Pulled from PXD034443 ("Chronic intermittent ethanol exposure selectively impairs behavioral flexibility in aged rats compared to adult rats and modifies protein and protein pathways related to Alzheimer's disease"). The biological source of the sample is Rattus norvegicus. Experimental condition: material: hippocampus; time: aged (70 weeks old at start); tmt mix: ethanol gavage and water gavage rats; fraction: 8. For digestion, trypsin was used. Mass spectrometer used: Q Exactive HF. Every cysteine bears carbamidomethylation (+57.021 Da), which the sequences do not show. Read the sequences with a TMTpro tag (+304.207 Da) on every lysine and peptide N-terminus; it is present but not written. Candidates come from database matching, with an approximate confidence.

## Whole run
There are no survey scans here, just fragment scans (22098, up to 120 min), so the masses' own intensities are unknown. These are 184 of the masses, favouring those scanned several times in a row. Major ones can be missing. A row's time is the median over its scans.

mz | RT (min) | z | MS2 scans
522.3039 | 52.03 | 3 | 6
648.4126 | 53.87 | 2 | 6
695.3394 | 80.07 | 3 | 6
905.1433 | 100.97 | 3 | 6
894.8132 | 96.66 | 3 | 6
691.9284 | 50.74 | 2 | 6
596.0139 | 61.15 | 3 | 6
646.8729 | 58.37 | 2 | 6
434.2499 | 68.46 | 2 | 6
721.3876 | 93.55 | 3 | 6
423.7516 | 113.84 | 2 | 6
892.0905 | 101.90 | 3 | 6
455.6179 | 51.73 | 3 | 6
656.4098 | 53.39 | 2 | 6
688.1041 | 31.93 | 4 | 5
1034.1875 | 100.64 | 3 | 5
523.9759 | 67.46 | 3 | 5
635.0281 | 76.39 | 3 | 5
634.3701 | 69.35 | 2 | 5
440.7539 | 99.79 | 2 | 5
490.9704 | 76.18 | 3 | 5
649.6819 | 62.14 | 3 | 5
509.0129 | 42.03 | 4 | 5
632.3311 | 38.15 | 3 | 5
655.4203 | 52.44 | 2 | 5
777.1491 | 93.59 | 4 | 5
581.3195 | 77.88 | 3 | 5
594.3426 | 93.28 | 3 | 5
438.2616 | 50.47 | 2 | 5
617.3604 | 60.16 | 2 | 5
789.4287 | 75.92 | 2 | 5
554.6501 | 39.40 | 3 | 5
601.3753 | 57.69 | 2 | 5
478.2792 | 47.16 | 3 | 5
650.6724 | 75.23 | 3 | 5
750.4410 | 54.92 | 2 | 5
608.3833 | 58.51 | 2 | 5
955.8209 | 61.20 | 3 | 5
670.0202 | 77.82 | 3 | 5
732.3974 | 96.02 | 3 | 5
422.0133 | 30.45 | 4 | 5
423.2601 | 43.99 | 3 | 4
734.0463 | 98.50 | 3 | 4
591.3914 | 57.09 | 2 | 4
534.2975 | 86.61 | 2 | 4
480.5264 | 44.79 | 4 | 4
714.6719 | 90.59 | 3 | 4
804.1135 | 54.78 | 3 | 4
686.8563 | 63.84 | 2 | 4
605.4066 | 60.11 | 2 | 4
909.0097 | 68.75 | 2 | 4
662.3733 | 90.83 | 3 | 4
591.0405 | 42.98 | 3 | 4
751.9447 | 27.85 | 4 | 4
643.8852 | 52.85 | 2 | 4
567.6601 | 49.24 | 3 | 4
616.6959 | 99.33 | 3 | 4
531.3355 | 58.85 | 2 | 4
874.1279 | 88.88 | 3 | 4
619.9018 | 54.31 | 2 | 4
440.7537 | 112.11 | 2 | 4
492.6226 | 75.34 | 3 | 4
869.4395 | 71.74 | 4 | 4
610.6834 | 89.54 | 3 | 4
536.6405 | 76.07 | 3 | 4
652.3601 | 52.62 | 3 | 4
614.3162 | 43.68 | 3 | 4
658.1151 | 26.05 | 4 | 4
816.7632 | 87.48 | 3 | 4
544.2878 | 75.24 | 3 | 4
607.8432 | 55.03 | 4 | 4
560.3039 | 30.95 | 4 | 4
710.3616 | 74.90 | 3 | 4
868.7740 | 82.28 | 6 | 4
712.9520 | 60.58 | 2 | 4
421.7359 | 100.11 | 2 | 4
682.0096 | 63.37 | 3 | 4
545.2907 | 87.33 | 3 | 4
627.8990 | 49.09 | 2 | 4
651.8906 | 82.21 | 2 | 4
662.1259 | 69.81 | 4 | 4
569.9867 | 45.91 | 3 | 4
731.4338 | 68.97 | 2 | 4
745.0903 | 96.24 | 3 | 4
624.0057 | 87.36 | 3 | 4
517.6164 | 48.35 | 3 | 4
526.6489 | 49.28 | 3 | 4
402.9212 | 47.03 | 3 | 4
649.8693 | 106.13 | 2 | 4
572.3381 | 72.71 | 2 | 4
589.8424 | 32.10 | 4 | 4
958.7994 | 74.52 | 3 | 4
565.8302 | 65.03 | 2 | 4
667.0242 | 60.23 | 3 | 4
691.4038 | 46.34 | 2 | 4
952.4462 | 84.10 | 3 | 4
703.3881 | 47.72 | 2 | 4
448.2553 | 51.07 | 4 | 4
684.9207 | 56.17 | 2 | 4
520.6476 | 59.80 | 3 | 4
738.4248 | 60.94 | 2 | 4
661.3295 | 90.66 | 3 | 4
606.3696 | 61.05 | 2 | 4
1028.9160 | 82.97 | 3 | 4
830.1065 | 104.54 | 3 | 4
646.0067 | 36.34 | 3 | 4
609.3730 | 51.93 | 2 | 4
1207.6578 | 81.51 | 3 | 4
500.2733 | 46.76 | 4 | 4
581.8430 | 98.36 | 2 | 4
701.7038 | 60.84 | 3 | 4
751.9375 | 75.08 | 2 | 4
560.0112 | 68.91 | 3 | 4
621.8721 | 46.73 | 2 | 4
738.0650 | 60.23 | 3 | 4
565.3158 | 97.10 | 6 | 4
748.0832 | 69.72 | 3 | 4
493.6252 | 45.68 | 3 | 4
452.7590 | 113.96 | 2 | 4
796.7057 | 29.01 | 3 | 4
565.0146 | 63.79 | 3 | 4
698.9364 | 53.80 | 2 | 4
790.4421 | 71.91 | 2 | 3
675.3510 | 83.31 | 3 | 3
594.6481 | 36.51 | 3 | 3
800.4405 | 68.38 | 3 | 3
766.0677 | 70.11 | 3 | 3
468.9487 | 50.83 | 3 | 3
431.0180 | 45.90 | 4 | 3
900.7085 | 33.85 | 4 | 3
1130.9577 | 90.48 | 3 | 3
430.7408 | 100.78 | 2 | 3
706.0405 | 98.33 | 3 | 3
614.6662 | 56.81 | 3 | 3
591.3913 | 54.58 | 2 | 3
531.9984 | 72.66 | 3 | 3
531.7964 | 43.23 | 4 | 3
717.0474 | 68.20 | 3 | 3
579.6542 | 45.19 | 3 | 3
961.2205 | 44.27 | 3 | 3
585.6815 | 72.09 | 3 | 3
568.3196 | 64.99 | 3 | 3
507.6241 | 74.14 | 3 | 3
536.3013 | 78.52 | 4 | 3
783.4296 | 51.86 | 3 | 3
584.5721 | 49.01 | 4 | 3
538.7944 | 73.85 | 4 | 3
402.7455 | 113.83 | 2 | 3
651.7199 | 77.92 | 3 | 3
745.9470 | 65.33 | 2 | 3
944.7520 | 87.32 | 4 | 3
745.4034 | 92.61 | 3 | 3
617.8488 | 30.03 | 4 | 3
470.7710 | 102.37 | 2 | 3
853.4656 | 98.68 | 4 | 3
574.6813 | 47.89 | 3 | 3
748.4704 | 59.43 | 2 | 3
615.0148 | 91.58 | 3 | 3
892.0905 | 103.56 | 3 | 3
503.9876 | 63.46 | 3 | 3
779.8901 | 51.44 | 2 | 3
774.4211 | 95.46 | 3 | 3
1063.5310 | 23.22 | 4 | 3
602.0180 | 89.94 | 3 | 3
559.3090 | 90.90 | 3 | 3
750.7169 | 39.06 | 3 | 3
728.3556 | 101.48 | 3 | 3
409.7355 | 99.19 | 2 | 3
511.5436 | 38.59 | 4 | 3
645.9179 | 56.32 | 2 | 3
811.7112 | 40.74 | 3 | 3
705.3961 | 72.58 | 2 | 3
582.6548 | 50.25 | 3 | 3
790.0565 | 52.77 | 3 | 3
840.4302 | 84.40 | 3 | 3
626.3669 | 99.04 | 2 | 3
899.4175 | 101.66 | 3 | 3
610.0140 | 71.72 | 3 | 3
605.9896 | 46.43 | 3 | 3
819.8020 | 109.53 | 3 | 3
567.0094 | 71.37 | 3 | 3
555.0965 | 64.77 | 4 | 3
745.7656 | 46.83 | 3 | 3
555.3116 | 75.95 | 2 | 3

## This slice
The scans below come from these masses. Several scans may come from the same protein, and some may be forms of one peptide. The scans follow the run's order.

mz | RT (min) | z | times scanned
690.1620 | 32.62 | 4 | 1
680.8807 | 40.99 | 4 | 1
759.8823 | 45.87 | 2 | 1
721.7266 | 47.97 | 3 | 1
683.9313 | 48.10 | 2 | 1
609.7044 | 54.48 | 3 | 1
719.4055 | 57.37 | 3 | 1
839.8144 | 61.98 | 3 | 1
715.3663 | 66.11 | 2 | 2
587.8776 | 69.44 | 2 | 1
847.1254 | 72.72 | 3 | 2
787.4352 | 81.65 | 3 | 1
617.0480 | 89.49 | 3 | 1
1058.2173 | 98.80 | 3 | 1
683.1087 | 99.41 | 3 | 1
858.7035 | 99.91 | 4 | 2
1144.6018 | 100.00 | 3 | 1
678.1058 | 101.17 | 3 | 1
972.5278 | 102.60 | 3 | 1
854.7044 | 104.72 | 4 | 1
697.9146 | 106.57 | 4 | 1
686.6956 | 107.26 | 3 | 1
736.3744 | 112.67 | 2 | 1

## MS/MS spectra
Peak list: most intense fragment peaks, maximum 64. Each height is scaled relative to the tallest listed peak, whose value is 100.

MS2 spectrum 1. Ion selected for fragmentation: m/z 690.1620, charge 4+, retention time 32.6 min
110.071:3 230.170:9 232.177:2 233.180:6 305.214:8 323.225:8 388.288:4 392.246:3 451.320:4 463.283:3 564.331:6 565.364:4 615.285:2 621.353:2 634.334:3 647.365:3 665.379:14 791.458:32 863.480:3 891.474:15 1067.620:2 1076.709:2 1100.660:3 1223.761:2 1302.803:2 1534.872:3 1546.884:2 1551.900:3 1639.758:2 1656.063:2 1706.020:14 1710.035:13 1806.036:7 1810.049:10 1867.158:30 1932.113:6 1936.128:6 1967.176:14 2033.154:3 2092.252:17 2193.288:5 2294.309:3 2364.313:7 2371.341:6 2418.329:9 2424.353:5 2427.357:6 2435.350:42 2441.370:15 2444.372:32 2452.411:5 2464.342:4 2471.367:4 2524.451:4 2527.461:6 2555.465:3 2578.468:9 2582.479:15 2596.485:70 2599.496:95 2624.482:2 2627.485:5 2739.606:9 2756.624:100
Best hit: SATTPEPNKKPENK (99%)
Protein: Gamma-aminobutyric acid receptor subunit alpha-2 (Gabra2, P23576)
What each peak is: cleaved tag at 305.21, b1 at 392.25, y1 at 451.32, b2 at 463.28, b3 at 564.33, y2 at 565.36, b4-H2O at 647.37, b4 at 665.38, y4 at 791.46, a6 at 863.48, b6 at 891.47, y5 at 1223.76, b9 at 1534.87, y6 at 1656.06, y8 at 1867.16, b10 at 1967.18, b12 at 2193.29

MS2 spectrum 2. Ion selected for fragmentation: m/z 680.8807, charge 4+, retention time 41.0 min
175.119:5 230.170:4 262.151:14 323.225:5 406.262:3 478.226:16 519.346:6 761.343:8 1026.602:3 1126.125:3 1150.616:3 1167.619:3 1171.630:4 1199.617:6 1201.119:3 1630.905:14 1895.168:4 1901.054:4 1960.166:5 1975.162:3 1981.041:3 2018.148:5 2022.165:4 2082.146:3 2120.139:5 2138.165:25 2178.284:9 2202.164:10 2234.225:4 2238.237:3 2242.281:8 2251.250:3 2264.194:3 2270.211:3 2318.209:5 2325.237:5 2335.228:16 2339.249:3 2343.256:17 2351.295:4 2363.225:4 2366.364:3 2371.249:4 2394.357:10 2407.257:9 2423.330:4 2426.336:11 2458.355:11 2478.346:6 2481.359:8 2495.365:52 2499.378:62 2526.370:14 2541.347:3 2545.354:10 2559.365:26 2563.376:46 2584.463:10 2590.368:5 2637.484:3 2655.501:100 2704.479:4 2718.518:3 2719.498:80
Best hit: TLPGM[Oxidation]NRPIQVKPADSESR (90%)
Protein: CUGBP Elav-like family member 4 (Celf4, A0A8I5ZKE7)
What each peak is: y1 at 175.12, y2 at 262.15, b1 at 406.26, y4 at 478.23, b2 at 519.35, y7 at 761.34, b7-CH4SO at 1026.60, y12 at 1630.91, y14 at 1901.05, b12 at 1960.17, y17-CH4SO at 2138.17, y17 at 2202.16, y18-CH4SO at 2251.25

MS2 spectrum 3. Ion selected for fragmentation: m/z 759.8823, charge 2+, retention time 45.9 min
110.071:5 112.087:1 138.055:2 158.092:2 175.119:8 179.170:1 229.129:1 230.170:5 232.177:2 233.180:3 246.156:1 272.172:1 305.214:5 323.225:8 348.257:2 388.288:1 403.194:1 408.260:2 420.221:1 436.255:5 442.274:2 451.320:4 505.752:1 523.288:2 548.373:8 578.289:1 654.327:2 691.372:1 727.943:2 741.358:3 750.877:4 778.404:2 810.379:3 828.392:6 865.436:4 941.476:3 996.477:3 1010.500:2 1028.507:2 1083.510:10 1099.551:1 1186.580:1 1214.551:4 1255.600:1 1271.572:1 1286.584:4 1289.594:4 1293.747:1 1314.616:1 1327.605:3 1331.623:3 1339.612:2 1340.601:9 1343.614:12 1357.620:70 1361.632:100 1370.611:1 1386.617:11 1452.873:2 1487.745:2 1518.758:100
Best hit: MSMSSISASSAR (99%)
Protein: Serine/threonine-protein kinase 32C (Stk32c, D4A3D9)
What each peak is: immonium R-NH3 at 112.09, y1-NH3 at 158.09, y1 at 175.12, y2-NH3 at 229.13, y2 at 246.16, cleaved tag at 305.21, y4-NH3 at 403.19, a1 at 408.26, y4 at 420.22, b1 at 436.26, b2 at 523.29, y6 at 578.29, b3 at 654.33, y7 at 691.37, b4 at 741.36, prec-H2O++ at 750.88, y8 at 778.40, b5-H2O at 810.38, b5 at 828.39, y9 at 865.44, b6 at 941.48, y10 at 996.48, b7-H2O at 1010.50, b7 at 1028.51, y11 at 1083.51, b8 at 1099.55, b9 at 1186.58, b10-H2O at 1255.60, prec at 1518.76

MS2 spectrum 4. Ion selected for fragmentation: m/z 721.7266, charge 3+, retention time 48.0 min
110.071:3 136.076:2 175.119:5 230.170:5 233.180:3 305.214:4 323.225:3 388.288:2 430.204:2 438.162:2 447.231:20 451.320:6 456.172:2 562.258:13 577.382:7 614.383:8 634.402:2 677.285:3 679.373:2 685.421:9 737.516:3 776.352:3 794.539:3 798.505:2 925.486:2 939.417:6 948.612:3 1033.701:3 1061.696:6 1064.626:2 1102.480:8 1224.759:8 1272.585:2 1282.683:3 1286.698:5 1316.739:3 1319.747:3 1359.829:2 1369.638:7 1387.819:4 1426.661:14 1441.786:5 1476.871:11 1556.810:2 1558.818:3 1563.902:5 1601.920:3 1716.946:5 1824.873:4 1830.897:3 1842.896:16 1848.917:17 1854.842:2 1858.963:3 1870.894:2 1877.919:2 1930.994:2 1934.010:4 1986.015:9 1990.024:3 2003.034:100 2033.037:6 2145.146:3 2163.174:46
Best hit: KGPGLYYVDDNGTR (99%)
Protein: Proteasome subunit beta type-8 (Psmb8, P28064)
What each peak is: immonium Y at 136.08, y1 at 175.12, cleaved tag at 305.21, y4-NH3 at 430.20, y4 at 447.23, y5 at 562.26, y6 at 677.29, b1 at 737.52, y7 at 776.35, b2 at 794.54, y8 at 939.42, b4 at 948.61, a5 at 1033.70, b5 at 1061.70, y9 at 1102.48, b6 at 1224.76, y11 at 1272.59, a7 at 1359.83, y12 at 1369.64, b7 at 1387.82, y13 at 1426.66, b9 at 1601.92, b10 at 1716.95, prec at 2163.17

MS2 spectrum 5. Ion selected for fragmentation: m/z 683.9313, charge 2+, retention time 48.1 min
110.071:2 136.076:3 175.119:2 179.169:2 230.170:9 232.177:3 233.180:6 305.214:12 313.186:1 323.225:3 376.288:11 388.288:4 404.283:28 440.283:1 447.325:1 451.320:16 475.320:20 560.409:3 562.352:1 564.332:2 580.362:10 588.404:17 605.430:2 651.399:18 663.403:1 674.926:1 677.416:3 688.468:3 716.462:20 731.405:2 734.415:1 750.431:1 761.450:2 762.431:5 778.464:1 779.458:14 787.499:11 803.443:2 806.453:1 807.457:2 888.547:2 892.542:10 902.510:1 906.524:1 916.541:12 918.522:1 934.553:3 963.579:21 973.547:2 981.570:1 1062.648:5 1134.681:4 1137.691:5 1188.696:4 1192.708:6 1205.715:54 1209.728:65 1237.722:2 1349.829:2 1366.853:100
Best hit: VALQAEK (99%)
Protein: Pterin-4-alpha-carbinolamine dehydratase (Pcbd1, P61459)
What each peak is: cleaved tag at 305.21, int(ALQ) at 313.19, a1 at 376.29, b1 at 404.28, a2 at 447.33, y1 at 451.32, b2 at 475.32, a3 at 560.41, y2-H2O at 562.35, y2 at 580.36, b3 at 588.40, y3 at 651.40, prec-H2O++ at 674.93, a4 at 688.47, b4 at 716.46, y4-H2O at 761.45, y4-NH3 at 762.43, y4 at 779.46, b5 at 787.50, a6 at 888.55, y5 at 892.54, b6 at 916.54, y6 at 963.58, prec at 1366.85

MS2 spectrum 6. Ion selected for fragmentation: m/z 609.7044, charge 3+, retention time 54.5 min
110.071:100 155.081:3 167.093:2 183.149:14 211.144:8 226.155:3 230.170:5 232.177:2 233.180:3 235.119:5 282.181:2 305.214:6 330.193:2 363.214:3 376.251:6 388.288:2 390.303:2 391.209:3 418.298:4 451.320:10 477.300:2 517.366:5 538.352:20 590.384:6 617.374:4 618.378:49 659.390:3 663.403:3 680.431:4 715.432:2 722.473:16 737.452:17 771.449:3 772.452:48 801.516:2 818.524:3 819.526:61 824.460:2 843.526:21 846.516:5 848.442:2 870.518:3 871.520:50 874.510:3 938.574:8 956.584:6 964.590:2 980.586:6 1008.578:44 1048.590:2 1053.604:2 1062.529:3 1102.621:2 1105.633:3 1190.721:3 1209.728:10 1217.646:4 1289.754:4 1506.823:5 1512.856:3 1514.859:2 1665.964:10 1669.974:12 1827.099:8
Best hit: AELPGVHPLASK (99%)
Protein: Uridine 5'-monophosphate synthase (Umps, A0ABK0M2N2)
What each peak is: immonium H at 110.07, int(PG) at 155.08, int(LP-CO) at 183.15, int(LP) at 211.14, int(HP) at 235.12, int(PLA) at 282.18, cleaved tag at 305.21, b1 at 376.25, int(PGVH) at 391.21, y1 at 451.32, a2 at 477.30, y2 at 538.35, a3 at 590.38, b3 at 618.38, b4 at 715.43, y4 at 722.47, b5 at 772.45, y5-H2O at 801.52, y5 at 819.53, a6 at 843.53, b6 at 871.52, y6-H2O at 938.57, y6 at 956.58, a7 at 980.59, b7 at 1008.58, b8 at 1105.63, y9 at 1209.73, b10 at 1289.75, prec at 1827.10

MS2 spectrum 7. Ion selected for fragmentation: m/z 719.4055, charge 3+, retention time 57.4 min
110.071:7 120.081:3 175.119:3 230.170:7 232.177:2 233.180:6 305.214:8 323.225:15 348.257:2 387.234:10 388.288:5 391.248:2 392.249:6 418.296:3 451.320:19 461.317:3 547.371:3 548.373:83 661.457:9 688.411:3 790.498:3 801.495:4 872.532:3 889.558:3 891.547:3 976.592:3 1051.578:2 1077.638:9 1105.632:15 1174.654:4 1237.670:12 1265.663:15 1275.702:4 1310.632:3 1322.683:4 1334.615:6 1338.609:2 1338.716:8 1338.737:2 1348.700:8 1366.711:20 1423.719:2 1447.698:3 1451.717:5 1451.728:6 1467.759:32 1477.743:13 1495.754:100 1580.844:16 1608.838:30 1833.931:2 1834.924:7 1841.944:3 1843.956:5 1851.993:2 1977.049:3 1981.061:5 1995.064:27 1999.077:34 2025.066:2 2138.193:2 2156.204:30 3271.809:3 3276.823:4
Best hit: RPFLASECTELPK (99%)
Protein: RAB43, member RAS oncogene family (Isy1, A0A8I5ZL45)
What each peak is: immonium F at 120.08, cleaved tag at 305.21, y1 at 451.32, b1 at 461.32, y2 at 548.37, y3 at 661.46, b3-NH3 at 688.41, y4 at 790.50, b4-NH3 at 801.50, b5-NH3 at 872.53, b5 at 889.56, y5 at 891.55, b6 at 976.59, y6 at 1051.58, a7 at 1077.64, b7 at 1105.63, a8 at 1237.67, b8 at 1265.66, a9 at 1338.72, b9-H2O at 1348.70, b9 at 1366.71, a10 at 1467.76, b10-H2O at 1477.74, b10 at 1495.75, y11-H2O at 1580.84, b11 at 1608.84, prec at 2156.20

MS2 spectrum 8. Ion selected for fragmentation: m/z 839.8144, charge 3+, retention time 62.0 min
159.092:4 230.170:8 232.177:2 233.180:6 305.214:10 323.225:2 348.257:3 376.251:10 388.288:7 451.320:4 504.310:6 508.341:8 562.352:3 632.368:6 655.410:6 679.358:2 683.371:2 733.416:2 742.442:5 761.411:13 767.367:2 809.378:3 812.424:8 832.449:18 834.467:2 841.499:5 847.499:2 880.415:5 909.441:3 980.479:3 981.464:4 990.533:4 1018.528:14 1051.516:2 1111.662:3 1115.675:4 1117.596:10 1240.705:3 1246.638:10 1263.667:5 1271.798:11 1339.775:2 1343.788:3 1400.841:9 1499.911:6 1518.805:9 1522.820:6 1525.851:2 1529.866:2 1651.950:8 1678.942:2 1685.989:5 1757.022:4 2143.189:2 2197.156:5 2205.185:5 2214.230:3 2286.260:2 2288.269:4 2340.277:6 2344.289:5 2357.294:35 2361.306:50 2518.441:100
Best hit: AQQEAWVEKPSFGK (99%)
Protein: Rho GTPase-activating protein 44 (Arhgap44, F1LQX4)
What each peak is: immonium W at 159.09, cleaved tag at 305.21, a1 at 348.26, b1 at 376.25, y1 at 451.32, b2 at 504.31, y2 at 508.34, b3 at 632.37, y3 at 655.41, a4 at 733.42, y4 at 742.44, b4 at 761.41, b5 at 832.45, int(WVEK) at 847.50, a6 at 990.53, b6 at 1018.53, b7 at 1117.60, b8 at 1246.64, y6 at 1271.80, y7 at 1400.84, y8 at 1499.91, b9 at 1678.94, y9 at 1685.99, y10 at 1757.02

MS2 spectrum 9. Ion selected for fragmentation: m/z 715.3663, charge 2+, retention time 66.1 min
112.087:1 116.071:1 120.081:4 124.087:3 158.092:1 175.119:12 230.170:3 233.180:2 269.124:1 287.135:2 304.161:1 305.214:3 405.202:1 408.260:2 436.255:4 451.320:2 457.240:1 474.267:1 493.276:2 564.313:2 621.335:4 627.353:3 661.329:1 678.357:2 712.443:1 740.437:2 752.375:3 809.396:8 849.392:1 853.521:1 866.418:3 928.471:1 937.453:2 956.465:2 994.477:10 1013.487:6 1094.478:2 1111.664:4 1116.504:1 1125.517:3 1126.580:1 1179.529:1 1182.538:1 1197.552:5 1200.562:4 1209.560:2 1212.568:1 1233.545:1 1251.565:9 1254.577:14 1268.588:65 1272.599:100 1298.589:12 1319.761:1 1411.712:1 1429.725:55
Best hit: MGAGMGFGLER (99%)
Protein: Heterogeneous nuclear ribonucleoprotein M (Hnrnpm, Q62826)
What each peak is: immonium R-NH3 at 112.09, immonium F at 120.08, y1-NH3 at 158.09, y1 at 175.12, y2-NH3 at 287.14, y2 at 304.16, cleaved tag at 305.21, y7++ at 405.20, a1 at 408.26, b1 at 436.26, y4-NH3 at 457.24, y4 at 474.27, b2 at 493.28, b3 at 564.31, b4 at 621.34, y6-NH3 at 661.33, y6 at 678.36, b5 at 752.38, b6 at 809.40, y8-NH3 at 849.39, y8 at 866.42, a7 at 928.47, y9 at 937.45, b7 at 956.47, y10 at 994.48, b8 at 1013.49, b9 at 1126.58, prec at 1429.73

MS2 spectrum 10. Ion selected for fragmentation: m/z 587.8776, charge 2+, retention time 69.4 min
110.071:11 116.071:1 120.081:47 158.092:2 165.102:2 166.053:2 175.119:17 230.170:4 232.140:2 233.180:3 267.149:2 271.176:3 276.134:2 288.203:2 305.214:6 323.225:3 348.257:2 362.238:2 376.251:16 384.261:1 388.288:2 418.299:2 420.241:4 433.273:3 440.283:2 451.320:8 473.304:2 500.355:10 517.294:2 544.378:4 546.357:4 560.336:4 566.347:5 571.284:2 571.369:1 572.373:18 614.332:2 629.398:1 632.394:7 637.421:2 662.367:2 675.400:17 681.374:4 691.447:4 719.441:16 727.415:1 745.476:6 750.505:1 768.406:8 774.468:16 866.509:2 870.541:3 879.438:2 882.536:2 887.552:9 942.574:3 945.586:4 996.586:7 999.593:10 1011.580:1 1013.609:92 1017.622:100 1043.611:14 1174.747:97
Best hit: GAIEVLIR (90%)
Protein: RNA-binding protein 25 (Rbm25, A0A8I6GMR5)
What each peak is: y1-NH3 at 158.09, y1 at 175.12, y2-NH3 at 271.18, y2 at 288.20, cleaved tag at 305.21, b1 at 362.24, y3-NH3 at 384.26, b2 at 433.27, y4 at 500.36, b3 at 546.36, y5 at 629.40, b4 at 675.40, b5 at 774.47, b6 at 887.55, prec at 1174.75

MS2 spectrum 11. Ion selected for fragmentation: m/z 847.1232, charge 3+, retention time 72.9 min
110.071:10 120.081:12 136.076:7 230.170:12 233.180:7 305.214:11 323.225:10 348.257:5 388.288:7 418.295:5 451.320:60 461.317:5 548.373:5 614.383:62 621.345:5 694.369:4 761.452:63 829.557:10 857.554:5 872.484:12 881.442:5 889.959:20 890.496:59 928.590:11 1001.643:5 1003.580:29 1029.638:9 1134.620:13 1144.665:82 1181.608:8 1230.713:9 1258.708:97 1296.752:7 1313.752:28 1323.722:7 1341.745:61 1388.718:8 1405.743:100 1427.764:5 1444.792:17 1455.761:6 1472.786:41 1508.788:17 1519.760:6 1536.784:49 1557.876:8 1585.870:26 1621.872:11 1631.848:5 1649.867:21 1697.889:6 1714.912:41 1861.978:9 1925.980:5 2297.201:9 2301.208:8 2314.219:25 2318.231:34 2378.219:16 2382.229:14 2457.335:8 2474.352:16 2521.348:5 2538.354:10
Best hit: RPLSVATDNM[Oxidation]MLEFYK (99%)
Protein: Rho GTPase-activating protein 44 (Arhgap44, F1LQX4)
What each peak is: immonium F at 120.08, immonium Y at 136.08, cleaved tag at 305.21, y1 at 451.32, b1 at 461.32, y2 at 614.38, b9-NH3++ at 621.35, b10-H2O++ at 694.37, y3 at 761.45, a5 at 829.56, b5 at 857.55, y4-H2O at 872.48, b13-NH3++ at 881.44, b13++ at 889.96, y4 at 890.50, b6 at 928.59, a7 at 1001.64, y5 at 1003.58, b7 at 1029.64, y6 at 1134.62, b8 at 1144.67, a9 at 1230.71, b9 at 1258.71, b10-CH4SO at 1341.75, b10-NH3 at 1388.72, b10 at 1405.74, b11-CH4SO at 1472.79, a11 at 1508.79, b11-NH3 at 1519.76, b11 at 1536.78, b12-CH4SO at 1585.87, a12 at 1621.87, b12-H2O at 1631.85, b12 at 1649.87, b13-CH4SO at 1714.91, b14-CH4SO at 1861.98, b14 at 1925.98

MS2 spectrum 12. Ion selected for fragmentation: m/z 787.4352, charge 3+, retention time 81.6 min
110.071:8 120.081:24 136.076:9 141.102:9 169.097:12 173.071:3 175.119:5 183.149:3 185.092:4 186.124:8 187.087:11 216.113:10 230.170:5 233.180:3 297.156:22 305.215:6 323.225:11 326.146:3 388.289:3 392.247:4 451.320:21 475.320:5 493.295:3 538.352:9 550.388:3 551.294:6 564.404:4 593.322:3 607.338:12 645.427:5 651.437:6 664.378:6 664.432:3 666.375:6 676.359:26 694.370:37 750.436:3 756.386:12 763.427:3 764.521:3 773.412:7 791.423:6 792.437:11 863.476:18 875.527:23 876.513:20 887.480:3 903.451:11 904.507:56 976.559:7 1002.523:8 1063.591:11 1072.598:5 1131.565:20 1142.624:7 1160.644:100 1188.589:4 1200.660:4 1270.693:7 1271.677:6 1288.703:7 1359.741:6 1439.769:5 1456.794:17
Best hit: STNSPLPAQPSLAQITQFR (99%)
Protein: RAS guanyl-releasing protein 1 (Rasgrp1, Q9R1K8)
What each peak is: immonium F at 120.08, int(PA-CO) at 141.10, int(PA) at 169.10, y1 at 175.12, int(SP) at 185.09, int(PAQ) at 297.16, cleaved tag at 305.22, b1 at 392.25, b2 at 493.30, y4 at 551.29, b3 at 607.34, y5 at 664.38, a4 at 666.38, b4-H2O at 676.36, b4 at 694.37, a5 at 763.43, b5-H2O at 773.41, b5 at 791.42, y6 at 792.44, y7 at 863.48, a6 at 876.51, b6-NH3 at 887.48, b6 at 904.51, y8 at 976.56, y9 at 1063.59, b8 at 1072.60, y10-H2O at 1142.62, y10 at 1160.64, b9 at 1200.66, y11-H2O at 1270.69, y11-NH3 at 1271.68, y11 at 1288.70, y12 at 1359.74, y13-NH3 at 1439.77, y13 at 1456.79

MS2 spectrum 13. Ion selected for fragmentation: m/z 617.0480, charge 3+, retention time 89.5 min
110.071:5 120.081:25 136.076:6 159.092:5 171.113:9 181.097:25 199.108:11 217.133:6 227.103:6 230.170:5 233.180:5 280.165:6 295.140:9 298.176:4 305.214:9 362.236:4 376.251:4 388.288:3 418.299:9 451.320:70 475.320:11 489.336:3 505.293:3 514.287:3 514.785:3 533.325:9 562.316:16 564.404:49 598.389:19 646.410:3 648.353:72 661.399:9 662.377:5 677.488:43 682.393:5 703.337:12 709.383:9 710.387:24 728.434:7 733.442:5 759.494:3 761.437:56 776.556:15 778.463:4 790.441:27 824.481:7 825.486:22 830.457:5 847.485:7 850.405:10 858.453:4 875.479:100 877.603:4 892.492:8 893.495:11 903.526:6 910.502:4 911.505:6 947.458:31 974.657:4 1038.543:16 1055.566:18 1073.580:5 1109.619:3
Best hit: LDDINPTVLIK (99%)
Protein: Prostaglandin G/H synthase 2 (Ptgs2, P35355)
What each peak is: int(PT-CO) at 171.11, int(PT-H2O) at 181.10, int(PT) at 199.11, int(PTV-H2O) at 280.17, int(PTV) at 298.18, cleaved tag at 305.21, b1 at 418.30, y1 at 451.32, b2 at 533.33, y2 at 564.40, b3 at 648.35, y3 at 677.49, a4 at 733.44, b4 at 761.44, y4 at 776.56, a5 at 847.49, b5-NH3 at 858.45, b5 at 875.48, y5 at 877.60, y6 at 974.66, b7-H2O at 1055.57, b7 at 1073.58

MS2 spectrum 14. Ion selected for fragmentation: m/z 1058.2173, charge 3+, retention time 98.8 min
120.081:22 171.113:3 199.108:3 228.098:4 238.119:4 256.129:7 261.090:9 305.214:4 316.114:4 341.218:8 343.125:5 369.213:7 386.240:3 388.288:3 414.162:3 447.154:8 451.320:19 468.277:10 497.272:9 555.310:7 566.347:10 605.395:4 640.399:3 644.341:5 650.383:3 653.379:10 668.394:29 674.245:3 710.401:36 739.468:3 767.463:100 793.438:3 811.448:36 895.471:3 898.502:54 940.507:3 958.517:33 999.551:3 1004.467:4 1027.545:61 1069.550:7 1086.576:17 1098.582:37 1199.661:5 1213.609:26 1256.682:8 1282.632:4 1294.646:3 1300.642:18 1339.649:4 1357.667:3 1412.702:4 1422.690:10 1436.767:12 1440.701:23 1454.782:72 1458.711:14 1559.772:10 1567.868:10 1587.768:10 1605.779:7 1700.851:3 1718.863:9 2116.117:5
Best hit: YSLVMEADSGTFLPTGLQFTGSDK (99%)
Protein: Carboxypeptidase Q (Cpq, Q6IRK9)
What each peak is: immonium F at 120.08, int(GL) at 171.11, int(PT) at 199.11, int(PTG-H2O) at 238.12, int(PTG) at 256.13, int(ME) at 261.09, cleaved tag at 305.21, int(EAD) at 316.11, int(LPTG) at 369.21, int(MEAD) at 447.15, y1 at 451.32, b1 at 468.28, int(PTGLQ) at 497.27, b2 at 555.31, y2 at 566.35, a3 at 640.40, int(PTGLQF) at 644.34, b3-H2O at 650.38, y3 at 653.38, b3 at 668.39, y4 at 710.40, a4 at 739.47, b4 at 767.46, y5-H2O at 793.44, y5 at 811.45, b5 at 898.50, y6-H2O at 940.51, y6 at 958.52, a6 at 999.55, b6 at 1027.55, y7-NH3 at 1069.55, y7 at 1086.58, b7 at 1098.58, y8 at 1199.66, b8 at 1213.61, y9 at 1256.68, b9-H2O at 1282.63, b9 at 1300.64, b10-H2O at 1339.65, b10 at 1357.67, y11-H2O at 1436.77, b11-H2O at 1440.70, y11 at 1454.78, b11 at 1458.71, y12 at 1567.87, b12-H2O at 1587.77, b12 at 1605.78, b13-H2O at 1700.85, b13 at 1718.86

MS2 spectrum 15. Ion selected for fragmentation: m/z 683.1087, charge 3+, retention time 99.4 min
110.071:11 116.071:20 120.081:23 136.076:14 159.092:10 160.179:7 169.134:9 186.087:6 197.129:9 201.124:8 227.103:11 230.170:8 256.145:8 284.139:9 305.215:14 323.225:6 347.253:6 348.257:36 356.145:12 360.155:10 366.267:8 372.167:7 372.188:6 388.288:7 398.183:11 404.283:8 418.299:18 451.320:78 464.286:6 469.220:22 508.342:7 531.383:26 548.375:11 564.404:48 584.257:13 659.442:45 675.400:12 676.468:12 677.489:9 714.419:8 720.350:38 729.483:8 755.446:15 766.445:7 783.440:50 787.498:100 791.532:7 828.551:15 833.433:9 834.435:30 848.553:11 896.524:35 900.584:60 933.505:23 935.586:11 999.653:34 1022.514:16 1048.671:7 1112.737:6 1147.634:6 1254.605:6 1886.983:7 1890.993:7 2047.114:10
Best hit: LLQQLVLSGNLIK (99%)
Protein: FRAT regulator of WNT signaling pathway 1 (Frat1, A0A8I6A4C8)
What each peak is: int(LS) at 201.12, cleaved tag at 305.22, int(LSGN) at 372.19, b1 at 418.30, y1 at 451.32, b2 at 531.38, y2 at 564.40, b3 at 659.44, y3 at 677.49, b4 at 787.50, y4 at 791.53, y5 at 848.55, b5 at 900.58, y6 at 935.59, b6 at 999.65, y7 at 1048.67, b7 at 1112.74

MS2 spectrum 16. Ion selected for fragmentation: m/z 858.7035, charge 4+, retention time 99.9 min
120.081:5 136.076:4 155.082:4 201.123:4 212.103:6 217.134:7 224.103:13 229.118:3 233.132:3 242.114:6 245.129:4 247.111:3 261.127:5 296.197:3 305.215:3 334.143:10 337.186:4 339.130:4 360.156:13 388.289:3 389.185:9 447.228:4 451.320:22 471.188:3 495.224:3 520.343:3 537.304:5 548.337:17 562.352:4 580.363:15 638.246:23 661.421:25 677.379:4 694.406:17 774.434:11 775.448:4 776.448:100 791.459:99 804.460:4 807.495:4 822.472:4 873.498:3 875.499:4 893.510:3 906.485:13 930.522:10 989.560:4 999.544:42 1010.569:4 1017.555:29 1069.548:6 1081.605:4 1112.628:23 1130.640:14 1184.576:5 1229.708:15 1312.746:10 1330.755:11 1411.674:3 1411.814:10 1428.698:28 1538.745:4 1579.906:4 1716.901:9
Best hit: SGVIDPGSIVTVSVM[Oxidation]LQPFDYDPNEK (99%)
Protein: Vesicle-associated membrane protein-associated protein A (Vapa, Q9Z270)
What each peak is: immonium F at 120.08, immonium Y at 136.08, int(PG) at 155.08, int(SI) at 201.12, int(PN) at 212.10, int(PF-CO) at 217.13, int(PGS-H2O) at 224.10, int(ID) at 229.12, int(M[Oxidation]L-CO) at 233.13, int(PGS) at 242.11, int(PF) at 245.13, int(VM[Oxidation]) at 247.11, int(M[Oxidation]L) at 261.13, cleaved tag at 305.22, int(SVM[Oxidation]) at 334.14, int(PFD) at 360.16, int(M[Oxidation]LQ) at 389.19, int(SVM[Oxidation]L) at 447.23, y1 at 451.32, a3 at 520.34, b3 at 548.34, y2-H2O at 562.35, y2 at 580.36, int(PFDYD) at 638.25, b4 at 661.42, y3-NH3 at 677.38, y3 at 694.41, y4-NH3 at 774.43, b5 at 776.45, y4 at 791.46, b6 at 873.50, y5 at 906.49, b7 at 930.52, a8 at 989.56, b8-H2O at 999.54, b8 at 1017.56, y6 at 1069.55, b9-H2O at 1112.63, b9 at 1130.64, y7 at 1184.58, b10 at 1229.71, b11-H2O at 1312.75, b11 at 1330.76, y9-NH3 at 1411.67, b12-H2O at 1411.81, y9 at 1428.70, y10-H2O at 1538.75

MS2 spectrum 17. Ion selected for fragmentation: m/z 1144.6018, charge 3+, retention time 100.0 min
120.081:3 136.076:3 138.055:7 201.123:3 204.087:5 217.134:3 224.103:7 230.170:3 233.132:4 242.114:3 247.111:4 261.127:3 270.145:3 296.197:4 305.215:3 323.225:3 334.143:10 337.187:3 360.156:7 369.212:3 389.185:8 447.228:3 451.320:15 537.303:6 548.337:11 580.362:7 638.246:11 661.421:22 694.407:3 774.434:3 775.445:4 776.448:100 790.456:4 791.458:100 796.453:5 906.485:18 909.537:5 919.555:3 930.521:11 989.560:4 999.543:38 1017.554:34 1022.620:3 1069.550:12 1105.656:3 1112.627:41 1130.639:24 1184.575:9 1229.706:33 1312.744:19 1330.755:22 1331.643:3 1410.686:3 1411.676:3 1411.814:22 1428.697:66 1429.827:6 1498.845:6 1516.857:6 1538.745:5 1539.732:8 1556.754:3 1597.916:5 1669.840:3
The same neutral mass as scan 16, in a different charge state and at about the same time. Shared peaks include that scan's y1, y2, y3, y4, y5, y6, y7 and y9.
Best hit: SGVIDPGSIVTVSVM[Oxidation]LQPFDYDPNEK (99%)
Protein: Vesicle-associated membrane protein-associated protein A (Vapa, Q9Z270)
What each peak is: immonium F at 120.08, immonium Y at 136.08, int(SI) at 201.12, int(PGS-H2O) at 224.10, int(M[Oxidation]L-CO) at 233.13, int(PGS) at 242.11, int(VM[Oxidation]) at 247.11, int(M[Oxidation]L) at 261.13, cleaved tag at 305.22, int(SVM[Oxidation]) at 334.14, int(PFD) at 360.16, int(M[Oxidation]LQ) at 389.19, int(SVM[Oxidation]L) at 447.23, y1 at 451.32, b3 at 548.34, y2 at 580.36, int(PFDYD) at 638.25, b4 at 661.42, y3 at 694.41, y4-NH3 at 774.43, b5 at 776.45, y4 at 791.46, y5 at 906.49, b7 at 930.52, a8 at 989.56, b8-H2O at 999.54, b8 at 1017.55, y6 at 1069.55, b9-H2O at 1112.63, b9 at 1130.64, y7 at 1184.58, b10 at 1229.71, b11-H2O at 1312.74, b11 at 1330.76, y8 at 1331.64, y9-H2O at 1410.69, y9-NH3 at 1411.68, b12-H2O at 1411.81, y9 at 1428.70, b12 at 1429.83, b13-H2O at 1498.85, b13 at 1516.86, y10-H2O at 1538.75, y10-NH3 at 1539.73, y10 at 1556.75, b14-H2O at 1597.92, y11 at 1669.84

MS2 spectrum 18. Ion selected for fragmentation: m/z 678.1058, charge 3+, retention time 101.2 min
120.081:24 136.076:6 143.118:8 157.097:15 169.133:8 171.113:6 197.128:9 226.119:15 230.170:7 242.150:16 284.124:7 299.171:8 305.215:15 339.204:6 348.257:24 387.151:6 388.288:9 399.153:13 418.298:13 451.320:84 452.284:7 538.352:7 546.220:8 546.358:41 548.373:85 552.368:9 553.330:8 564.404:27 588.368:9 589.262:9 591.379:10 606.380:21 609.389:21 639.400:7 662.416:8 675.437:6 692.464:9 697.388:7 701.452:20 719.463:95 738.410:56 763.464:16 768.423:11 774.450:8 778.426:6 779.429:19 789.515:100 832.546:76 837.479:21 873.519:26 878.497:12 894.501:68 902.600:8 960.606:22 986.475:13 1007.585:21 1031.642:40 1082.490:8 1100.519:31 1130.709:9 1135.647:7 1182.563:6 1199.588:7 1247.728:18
Best hit: SLTLLQAVLPQIK (98%)
Protein: Rho GTPase-activating protein 44 (Arhgap44, F1LQX4)
What each peak is: int(QAV) at 299.17, cleaved tag at 305.22, int(LPQ) at 339.20, y1 at 451.32, int(LPQI) at 452.28, y2 at 564.40, b3-H2O at 588.37, b3 at 606.38, y3-NH3 at 675.44, y3 at 692.46, b4-H2O at 701.45, b4 at 719.46, y4 at 789.52, b5 at 832.55, y5 at 902.60, b6 at 960.61, b7 at 1031.64, b8 at 1130.71

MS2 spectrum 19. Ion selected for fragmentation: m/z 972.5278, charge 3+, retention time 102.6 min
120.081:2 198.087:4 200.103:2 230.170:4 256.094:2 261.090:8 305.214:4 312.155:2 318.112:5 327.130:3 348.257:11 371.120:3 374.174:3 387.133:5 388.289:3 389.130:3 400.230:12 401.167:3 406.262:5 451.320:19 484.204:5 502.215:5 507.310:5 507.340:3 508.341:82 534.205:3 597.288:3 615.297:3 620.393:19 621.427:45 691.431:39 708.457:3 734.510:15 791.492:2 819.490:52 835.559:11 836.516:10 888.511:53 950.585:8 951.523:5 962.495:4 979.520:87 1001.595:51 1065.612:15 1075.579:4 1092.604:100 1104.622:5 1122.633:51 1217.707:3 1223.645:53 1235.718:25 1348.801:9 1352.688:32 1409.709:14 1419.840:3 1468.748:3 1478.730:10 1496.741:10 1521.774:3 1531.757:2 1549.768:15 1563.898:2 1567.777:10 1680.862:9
Best hit: TTLAQCLMEGSAILGDDTLLGK (99%)
Protein: Rho GTPase-activating protein 44 (Arhgap44, F1LQX4)
What each peak is: int(AQ) at 200.10, int(ME) at 261.09, cleaved tag at 305.21, int(MEG) at 318.11, int(LME) at 374.17, int(GDDT) at 389.13, int(LGDD) at 401.17, b1 at 406.26, y1 at 451.32, b2 at 507.31, y2 at 508.34, int(CLME) at 534.21, b3 at 620.39, y3 at 621.43, b4 at 691.43, y4 at 734.51, a5 at 791.49, b5 at 819.49, y5 at 835.56, y6 at 950.59, a6 at 951.52, b6-NH3 at 962.50, b6 at 979.52, y7 at 1065.61, b7-NH3 at 1075.58, b7 at 1092.60, y8-H2O at 1104.62, y8 at 1122.63, y9-H2O at 1217.71, b8 at 1223.65, y9 at 1235.72, y10 at 1348.80, b9 at 1352.69, b10 at 1409.71, y11 at 1419.84, a11 at 1468.75, b11-H2O at 1478.73, b11 at 1496.74, b12-H2O at 1549.77, y13 at 1563.90, b12 at 1567.78, b13 at 1680.86

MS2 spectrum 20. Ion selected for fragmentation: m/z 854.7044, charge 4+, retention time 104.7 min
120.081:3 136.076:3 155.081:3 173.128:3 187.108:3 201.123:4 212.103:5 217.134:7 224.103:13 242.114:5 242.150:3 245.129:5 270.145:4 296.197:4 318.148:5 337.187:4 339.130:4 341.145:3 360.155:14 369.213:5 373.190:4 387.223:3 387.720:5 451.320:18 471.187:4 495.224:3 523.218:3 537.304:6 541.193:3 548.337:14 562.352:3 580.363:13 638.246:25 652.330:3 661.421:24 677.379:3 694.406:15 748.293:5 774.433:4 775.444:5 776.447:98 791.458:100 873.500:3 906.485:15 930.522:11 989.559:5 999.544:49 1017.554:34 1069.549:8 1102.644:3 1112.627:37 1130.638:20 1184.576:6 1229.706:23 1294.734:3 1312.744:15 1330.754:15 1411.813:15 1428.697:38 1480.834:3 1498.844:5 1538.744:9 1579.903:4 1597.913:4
Relative to scan 17, this peptide measures about 16.00 Da lighter. Shared peaks include scan 17's y1, y2, y3, y4, y5, y6, y7 and y9.
Best hit: SGVIDPGSIVTVSVMLQPFDYDPNEK (99%)
Protein: Vesicle-associated membrane protein-associated protein A (Vapa, Q9Z270)
What each peak is: immonium F at 120.08, immonium Y at 136.08, int(PG) at 155.08, int(SI-CO) at 173.13, int(VS) at 187.11, int(SI) at 201.12, int(PN) at 212.10, int(PF-CO) at 217.13, int(PGS-H2O) at 224.10, int(PGS) at 242.11, int(LQ) at 242.15, int(PF) at 245.13, int(SVM) at 318.15, int(PNE) at 341.15, int(PFD) at 360.16, int(MLQ) at 373.19, y4-H2O++ at 387.22, y4-NH3++ at 387.72, y1 at 451.32, int(PFDY) at 523.22, int(FDYD) at 541.19, b3 at 548.34, y2-H2O at 562.35, y2 at 580.36, int(PFDYD) at 638.25, b4 at 661.42, y3-NH3 at 677.38, y3 at 694.41, y4-NH3 at 774.43, b5 at 776.45, y4 at 791.46, b6 at 873.50, y5 at 906.49, b7 at 930.52, a8 at 989.56, b8-H2O at 999.54, b8 at 1017.55, y6 at 1069.55, a9 at 1102.64, b9-H2O at 1112.63, b9 at 1130.64, y7 at 1184.58, b10 at 1229.71, b11-H2O at 1312.74, b11 at 1330.75, b12-H2O at 1411.81, y9 at 1428.70, b13-H2O at 1498.84, y10-H2O at 1538.74, b14-H2O at 1597.91

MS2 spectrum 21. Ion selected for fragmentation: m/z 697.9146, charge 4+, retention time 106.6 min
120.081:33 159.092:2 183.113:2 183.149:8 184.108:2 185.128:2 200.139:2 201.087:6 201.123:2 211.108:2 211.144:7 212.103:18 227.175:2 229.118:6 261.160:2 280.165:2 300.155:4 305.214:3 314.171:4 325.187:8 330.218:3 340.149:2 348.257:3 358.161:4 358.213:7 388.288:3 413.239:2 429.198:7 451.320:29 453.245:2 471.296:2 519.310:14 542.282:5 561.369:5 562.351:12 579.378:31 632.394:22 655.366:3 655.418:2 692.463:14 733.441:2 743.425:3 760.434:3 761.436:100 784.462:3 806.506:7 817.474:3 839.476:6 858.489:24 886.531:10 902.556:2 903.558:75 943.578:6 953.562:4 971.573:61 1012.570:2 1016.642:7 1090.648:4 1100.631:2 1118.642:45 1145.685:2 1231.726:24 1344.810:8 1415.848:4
Best hit: DVIEPLFLLAEVEIPNIQK (99%)
Protein: Rho GTPase-activating protein 44 (Arhgap44, F1LQX4)
What each peak is: immonium F at 120.08, int(PL-CO) at 183.15, int(PN-CO) at 184.11, int(LA) at 185.13, int(AE) at 201.09, int(EV-CO) at 201.12, int(EV-H2O) at 211.11, int(PL) at 211.14, int(PN) at 212.10, int(LL) at 227.18, int(EV) at 229.12, int(LF) at 261.16, int(AEV) at 300.16, cleaved tag at 305.21, int(LAE) at 314.17, int(IPN) at 325.19, int(EVE-H2O) at 340.15, int(EVE) at 358.16, int(PLF) at 358.21, int(LAEV) at 413.24, int(AEVE) at 429.20, y1 at 451.32, int(PNIQ) at 453.25, int(PLFL) at 471.30, b2 at 519.31, y2-H2O at 561.37, y2-NH3 at 562.35, y2 at 579.38, b3 at 632.39, int(PLFLLA) at 655.42, y3 at 692.46, a4 at 733.44, b4-H2O at 743.43, b4 at 761.44, y4 at 806.51, b5 at 858.49, y5-NH3 at 886.53, y5 at 903.56, a6 at 943.58, b6-H2O at 953.56, b6 at 971.57, y6 at 1016.64, a7 at 1090.65, b7-H2O at 1100.63, b7 at 1118.64, y7 at 1145.69, b8 at 1231.73, b9 at 1344.81, b10 at 1415.85

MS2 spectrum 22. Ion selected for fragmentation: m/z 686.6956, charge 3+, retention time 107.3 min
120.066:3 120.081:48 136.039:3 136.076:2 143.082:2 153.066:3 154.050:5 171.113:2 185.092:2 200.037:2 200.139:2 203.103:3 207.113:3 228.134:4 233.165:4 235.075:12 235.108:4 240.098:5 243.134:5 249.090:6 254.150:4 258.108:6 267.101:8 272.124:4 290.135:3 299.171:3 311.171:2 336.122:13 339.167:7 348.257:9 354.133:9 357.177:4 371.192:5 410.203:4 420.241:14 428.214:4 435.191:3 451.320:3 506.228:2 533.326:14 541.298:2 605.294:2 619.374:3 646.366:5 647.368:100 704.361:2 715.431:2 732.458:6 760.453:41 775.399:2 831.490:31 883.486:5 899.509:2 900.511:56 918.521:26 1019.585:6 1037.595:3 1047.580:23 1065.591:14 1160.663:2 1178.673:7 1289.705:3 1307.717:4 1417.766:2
Best hit: DINLASFIEQVAVSM[Oxidation]T (99%)
Protein: Pterin-4-alpha-carbinolamine dehydratase (Pcbd1, P61459)
What each peak is: y1 at 120.07, immonium F at 120.08, int(VA) at 171.11, int(IN-CO) at 200.14, y2-CH4SO at 203.10, int(SF-CO) at 207.11, int(IN) at 228.13, int(SM[Oxidation]) at 235.08, int(SF) at 235.11, int(EQ-H2O) at 240.10, int(IE) at 243.13, y2-H2O at 249.09, int(EQ) at 258.11, y2 at 267.10, y3-CH4SO at 290.14, int(NLA) at 299.17, y3-H2O at 336.12, int(EQV-H2O) at 339.17, y3 at 354.13, int(EQV) at 357.18, int(IEQ) at 371.19, b1 at 420.24, int(EQVA) at 428.21, y4-H2O at 435.19, y5-H2O at 506.23, b2 at 533.33, y6-H2O at 605.29, a3 at 619.37, b3 at 647.37, a4 at 732.46, b4 at 760.45, b5 at 831.49, b6-H2O at 900.51, b6 at 918.52, a7 at 1037.60, b7-H2O at 1047.58, b7 at 1065.59, b8-H2O at 1160.66, b8 at 1178.67, b9-H2O at 1289.71, b9 at 1307.72, b10-H2O at 1417.77

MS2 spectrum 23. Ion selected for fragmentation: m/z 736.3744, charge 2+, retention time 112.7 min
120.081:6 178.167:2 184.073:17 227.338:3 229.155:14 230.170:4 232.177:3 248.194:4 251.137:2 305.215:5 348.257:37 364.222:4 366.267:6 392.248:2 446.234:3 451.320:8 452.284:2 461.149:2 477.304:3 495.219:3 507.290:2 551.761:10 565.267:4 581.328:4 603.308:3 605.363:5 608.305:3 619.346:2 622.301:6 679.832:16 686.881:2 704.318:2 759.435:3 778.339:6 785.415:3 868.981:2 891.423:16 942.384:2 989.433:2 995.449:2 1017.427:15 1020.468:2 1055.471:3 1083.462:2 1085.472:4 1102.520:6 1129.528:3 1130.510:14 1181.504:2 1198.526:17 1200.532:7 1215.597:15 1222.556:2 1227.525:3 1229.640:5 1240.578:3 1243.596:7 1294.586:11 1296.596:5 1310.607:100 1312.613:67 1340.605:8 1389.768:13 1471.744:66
Best hit: none found

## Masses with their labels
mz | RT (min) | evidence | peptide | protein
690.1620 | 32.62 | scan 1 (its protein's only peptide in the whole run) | SATTPEPNKKPENK | Gabra2 (rests on one peptide)
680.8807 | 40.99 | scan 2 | TLPGM[Oxidation]NRPIQVKPADSESR | Celf4
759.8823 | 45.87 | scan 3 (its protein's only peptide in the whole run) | MSMSSISASSAR | Stk32c (rests on one peptide)
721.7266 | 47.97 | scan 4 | KGPGLYYVDDNGTR | Psmb8
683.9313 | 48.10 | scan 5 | VALQAEK | Pcbd1
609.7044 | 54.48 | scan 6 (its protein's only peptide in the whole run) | AELPGVHPLASK | Umps (rests on one peptide)
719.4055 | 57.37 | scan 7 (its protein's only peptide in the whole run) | RPFLASECTELPK | Isy1 (rests on one peptide)
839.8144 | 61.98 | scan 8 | AQQEAWVEKPSFGK | Arhgap44
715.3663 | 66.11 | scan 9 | MGAGMGFGLER | Hnrnpm
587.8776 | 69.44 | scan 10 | GAIEVLIR | Rbm25
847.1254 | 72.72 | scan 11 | RPLSVATDNM[Oxidation]MLEFYK | Arhgap44
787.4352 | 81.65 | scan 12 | STNSPLPAQPSLAQITQFR | Rasgrp1
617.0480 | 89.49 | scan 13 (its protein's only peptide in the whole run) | LDDINPTVLIK | Ptgs2 (rests on one peptide)
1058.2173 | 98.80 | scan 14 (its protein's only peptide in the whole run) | YSLVMEADSGTFLPTGLQFTGSDK | Cpq (rests on one peptide)
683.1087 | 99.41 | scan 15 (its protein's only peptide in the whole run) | LLQQLVLSGNLIK | Frat1 (rests on one peptide)
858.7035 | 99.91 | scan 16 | SGVIDPGSIVTVSVM[Oxidation]LQPFDYDPNEK | Vapa
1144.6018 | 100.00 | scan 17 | SGVIDPGSIVTVSVM[Oxidation]LQPFDYDPNEK | Vapa
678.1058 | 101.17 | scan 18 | SLTLLQAVLPQIK | Arhgap44
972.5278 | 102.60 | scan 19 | TTLAQCLMEGSAILGDDTLLGK | Arhgap44
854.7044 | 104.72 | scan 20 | SGVIDPGSIVTVSVMLQPFDYDPNEK | Vapa
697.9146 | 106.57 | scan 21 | DVIEPLFLLAEVEIPNIQK | Arhgap44
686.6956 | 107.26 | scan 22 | DINLASFIEQVAVSM[Oxidation]T | Pcbd1
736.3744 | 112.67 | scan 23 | unknown | -

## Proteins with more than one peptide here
- Scans 5 and 22: 2 peptides of Pterin-4-alpha-carbinolamine dehydratase (Pcbd1, P61459). These scans cover residues 53-59 and 89-104 of its 104 residues.
- Scans 8, 11, 18, 19 and 21: 5 peptides of Rho GTPase-activating protein 44 (Arhgap44, F1LQX4). These scans cover residues 72-93, 119-137, 229-255 and 490-505 of its 814 residues.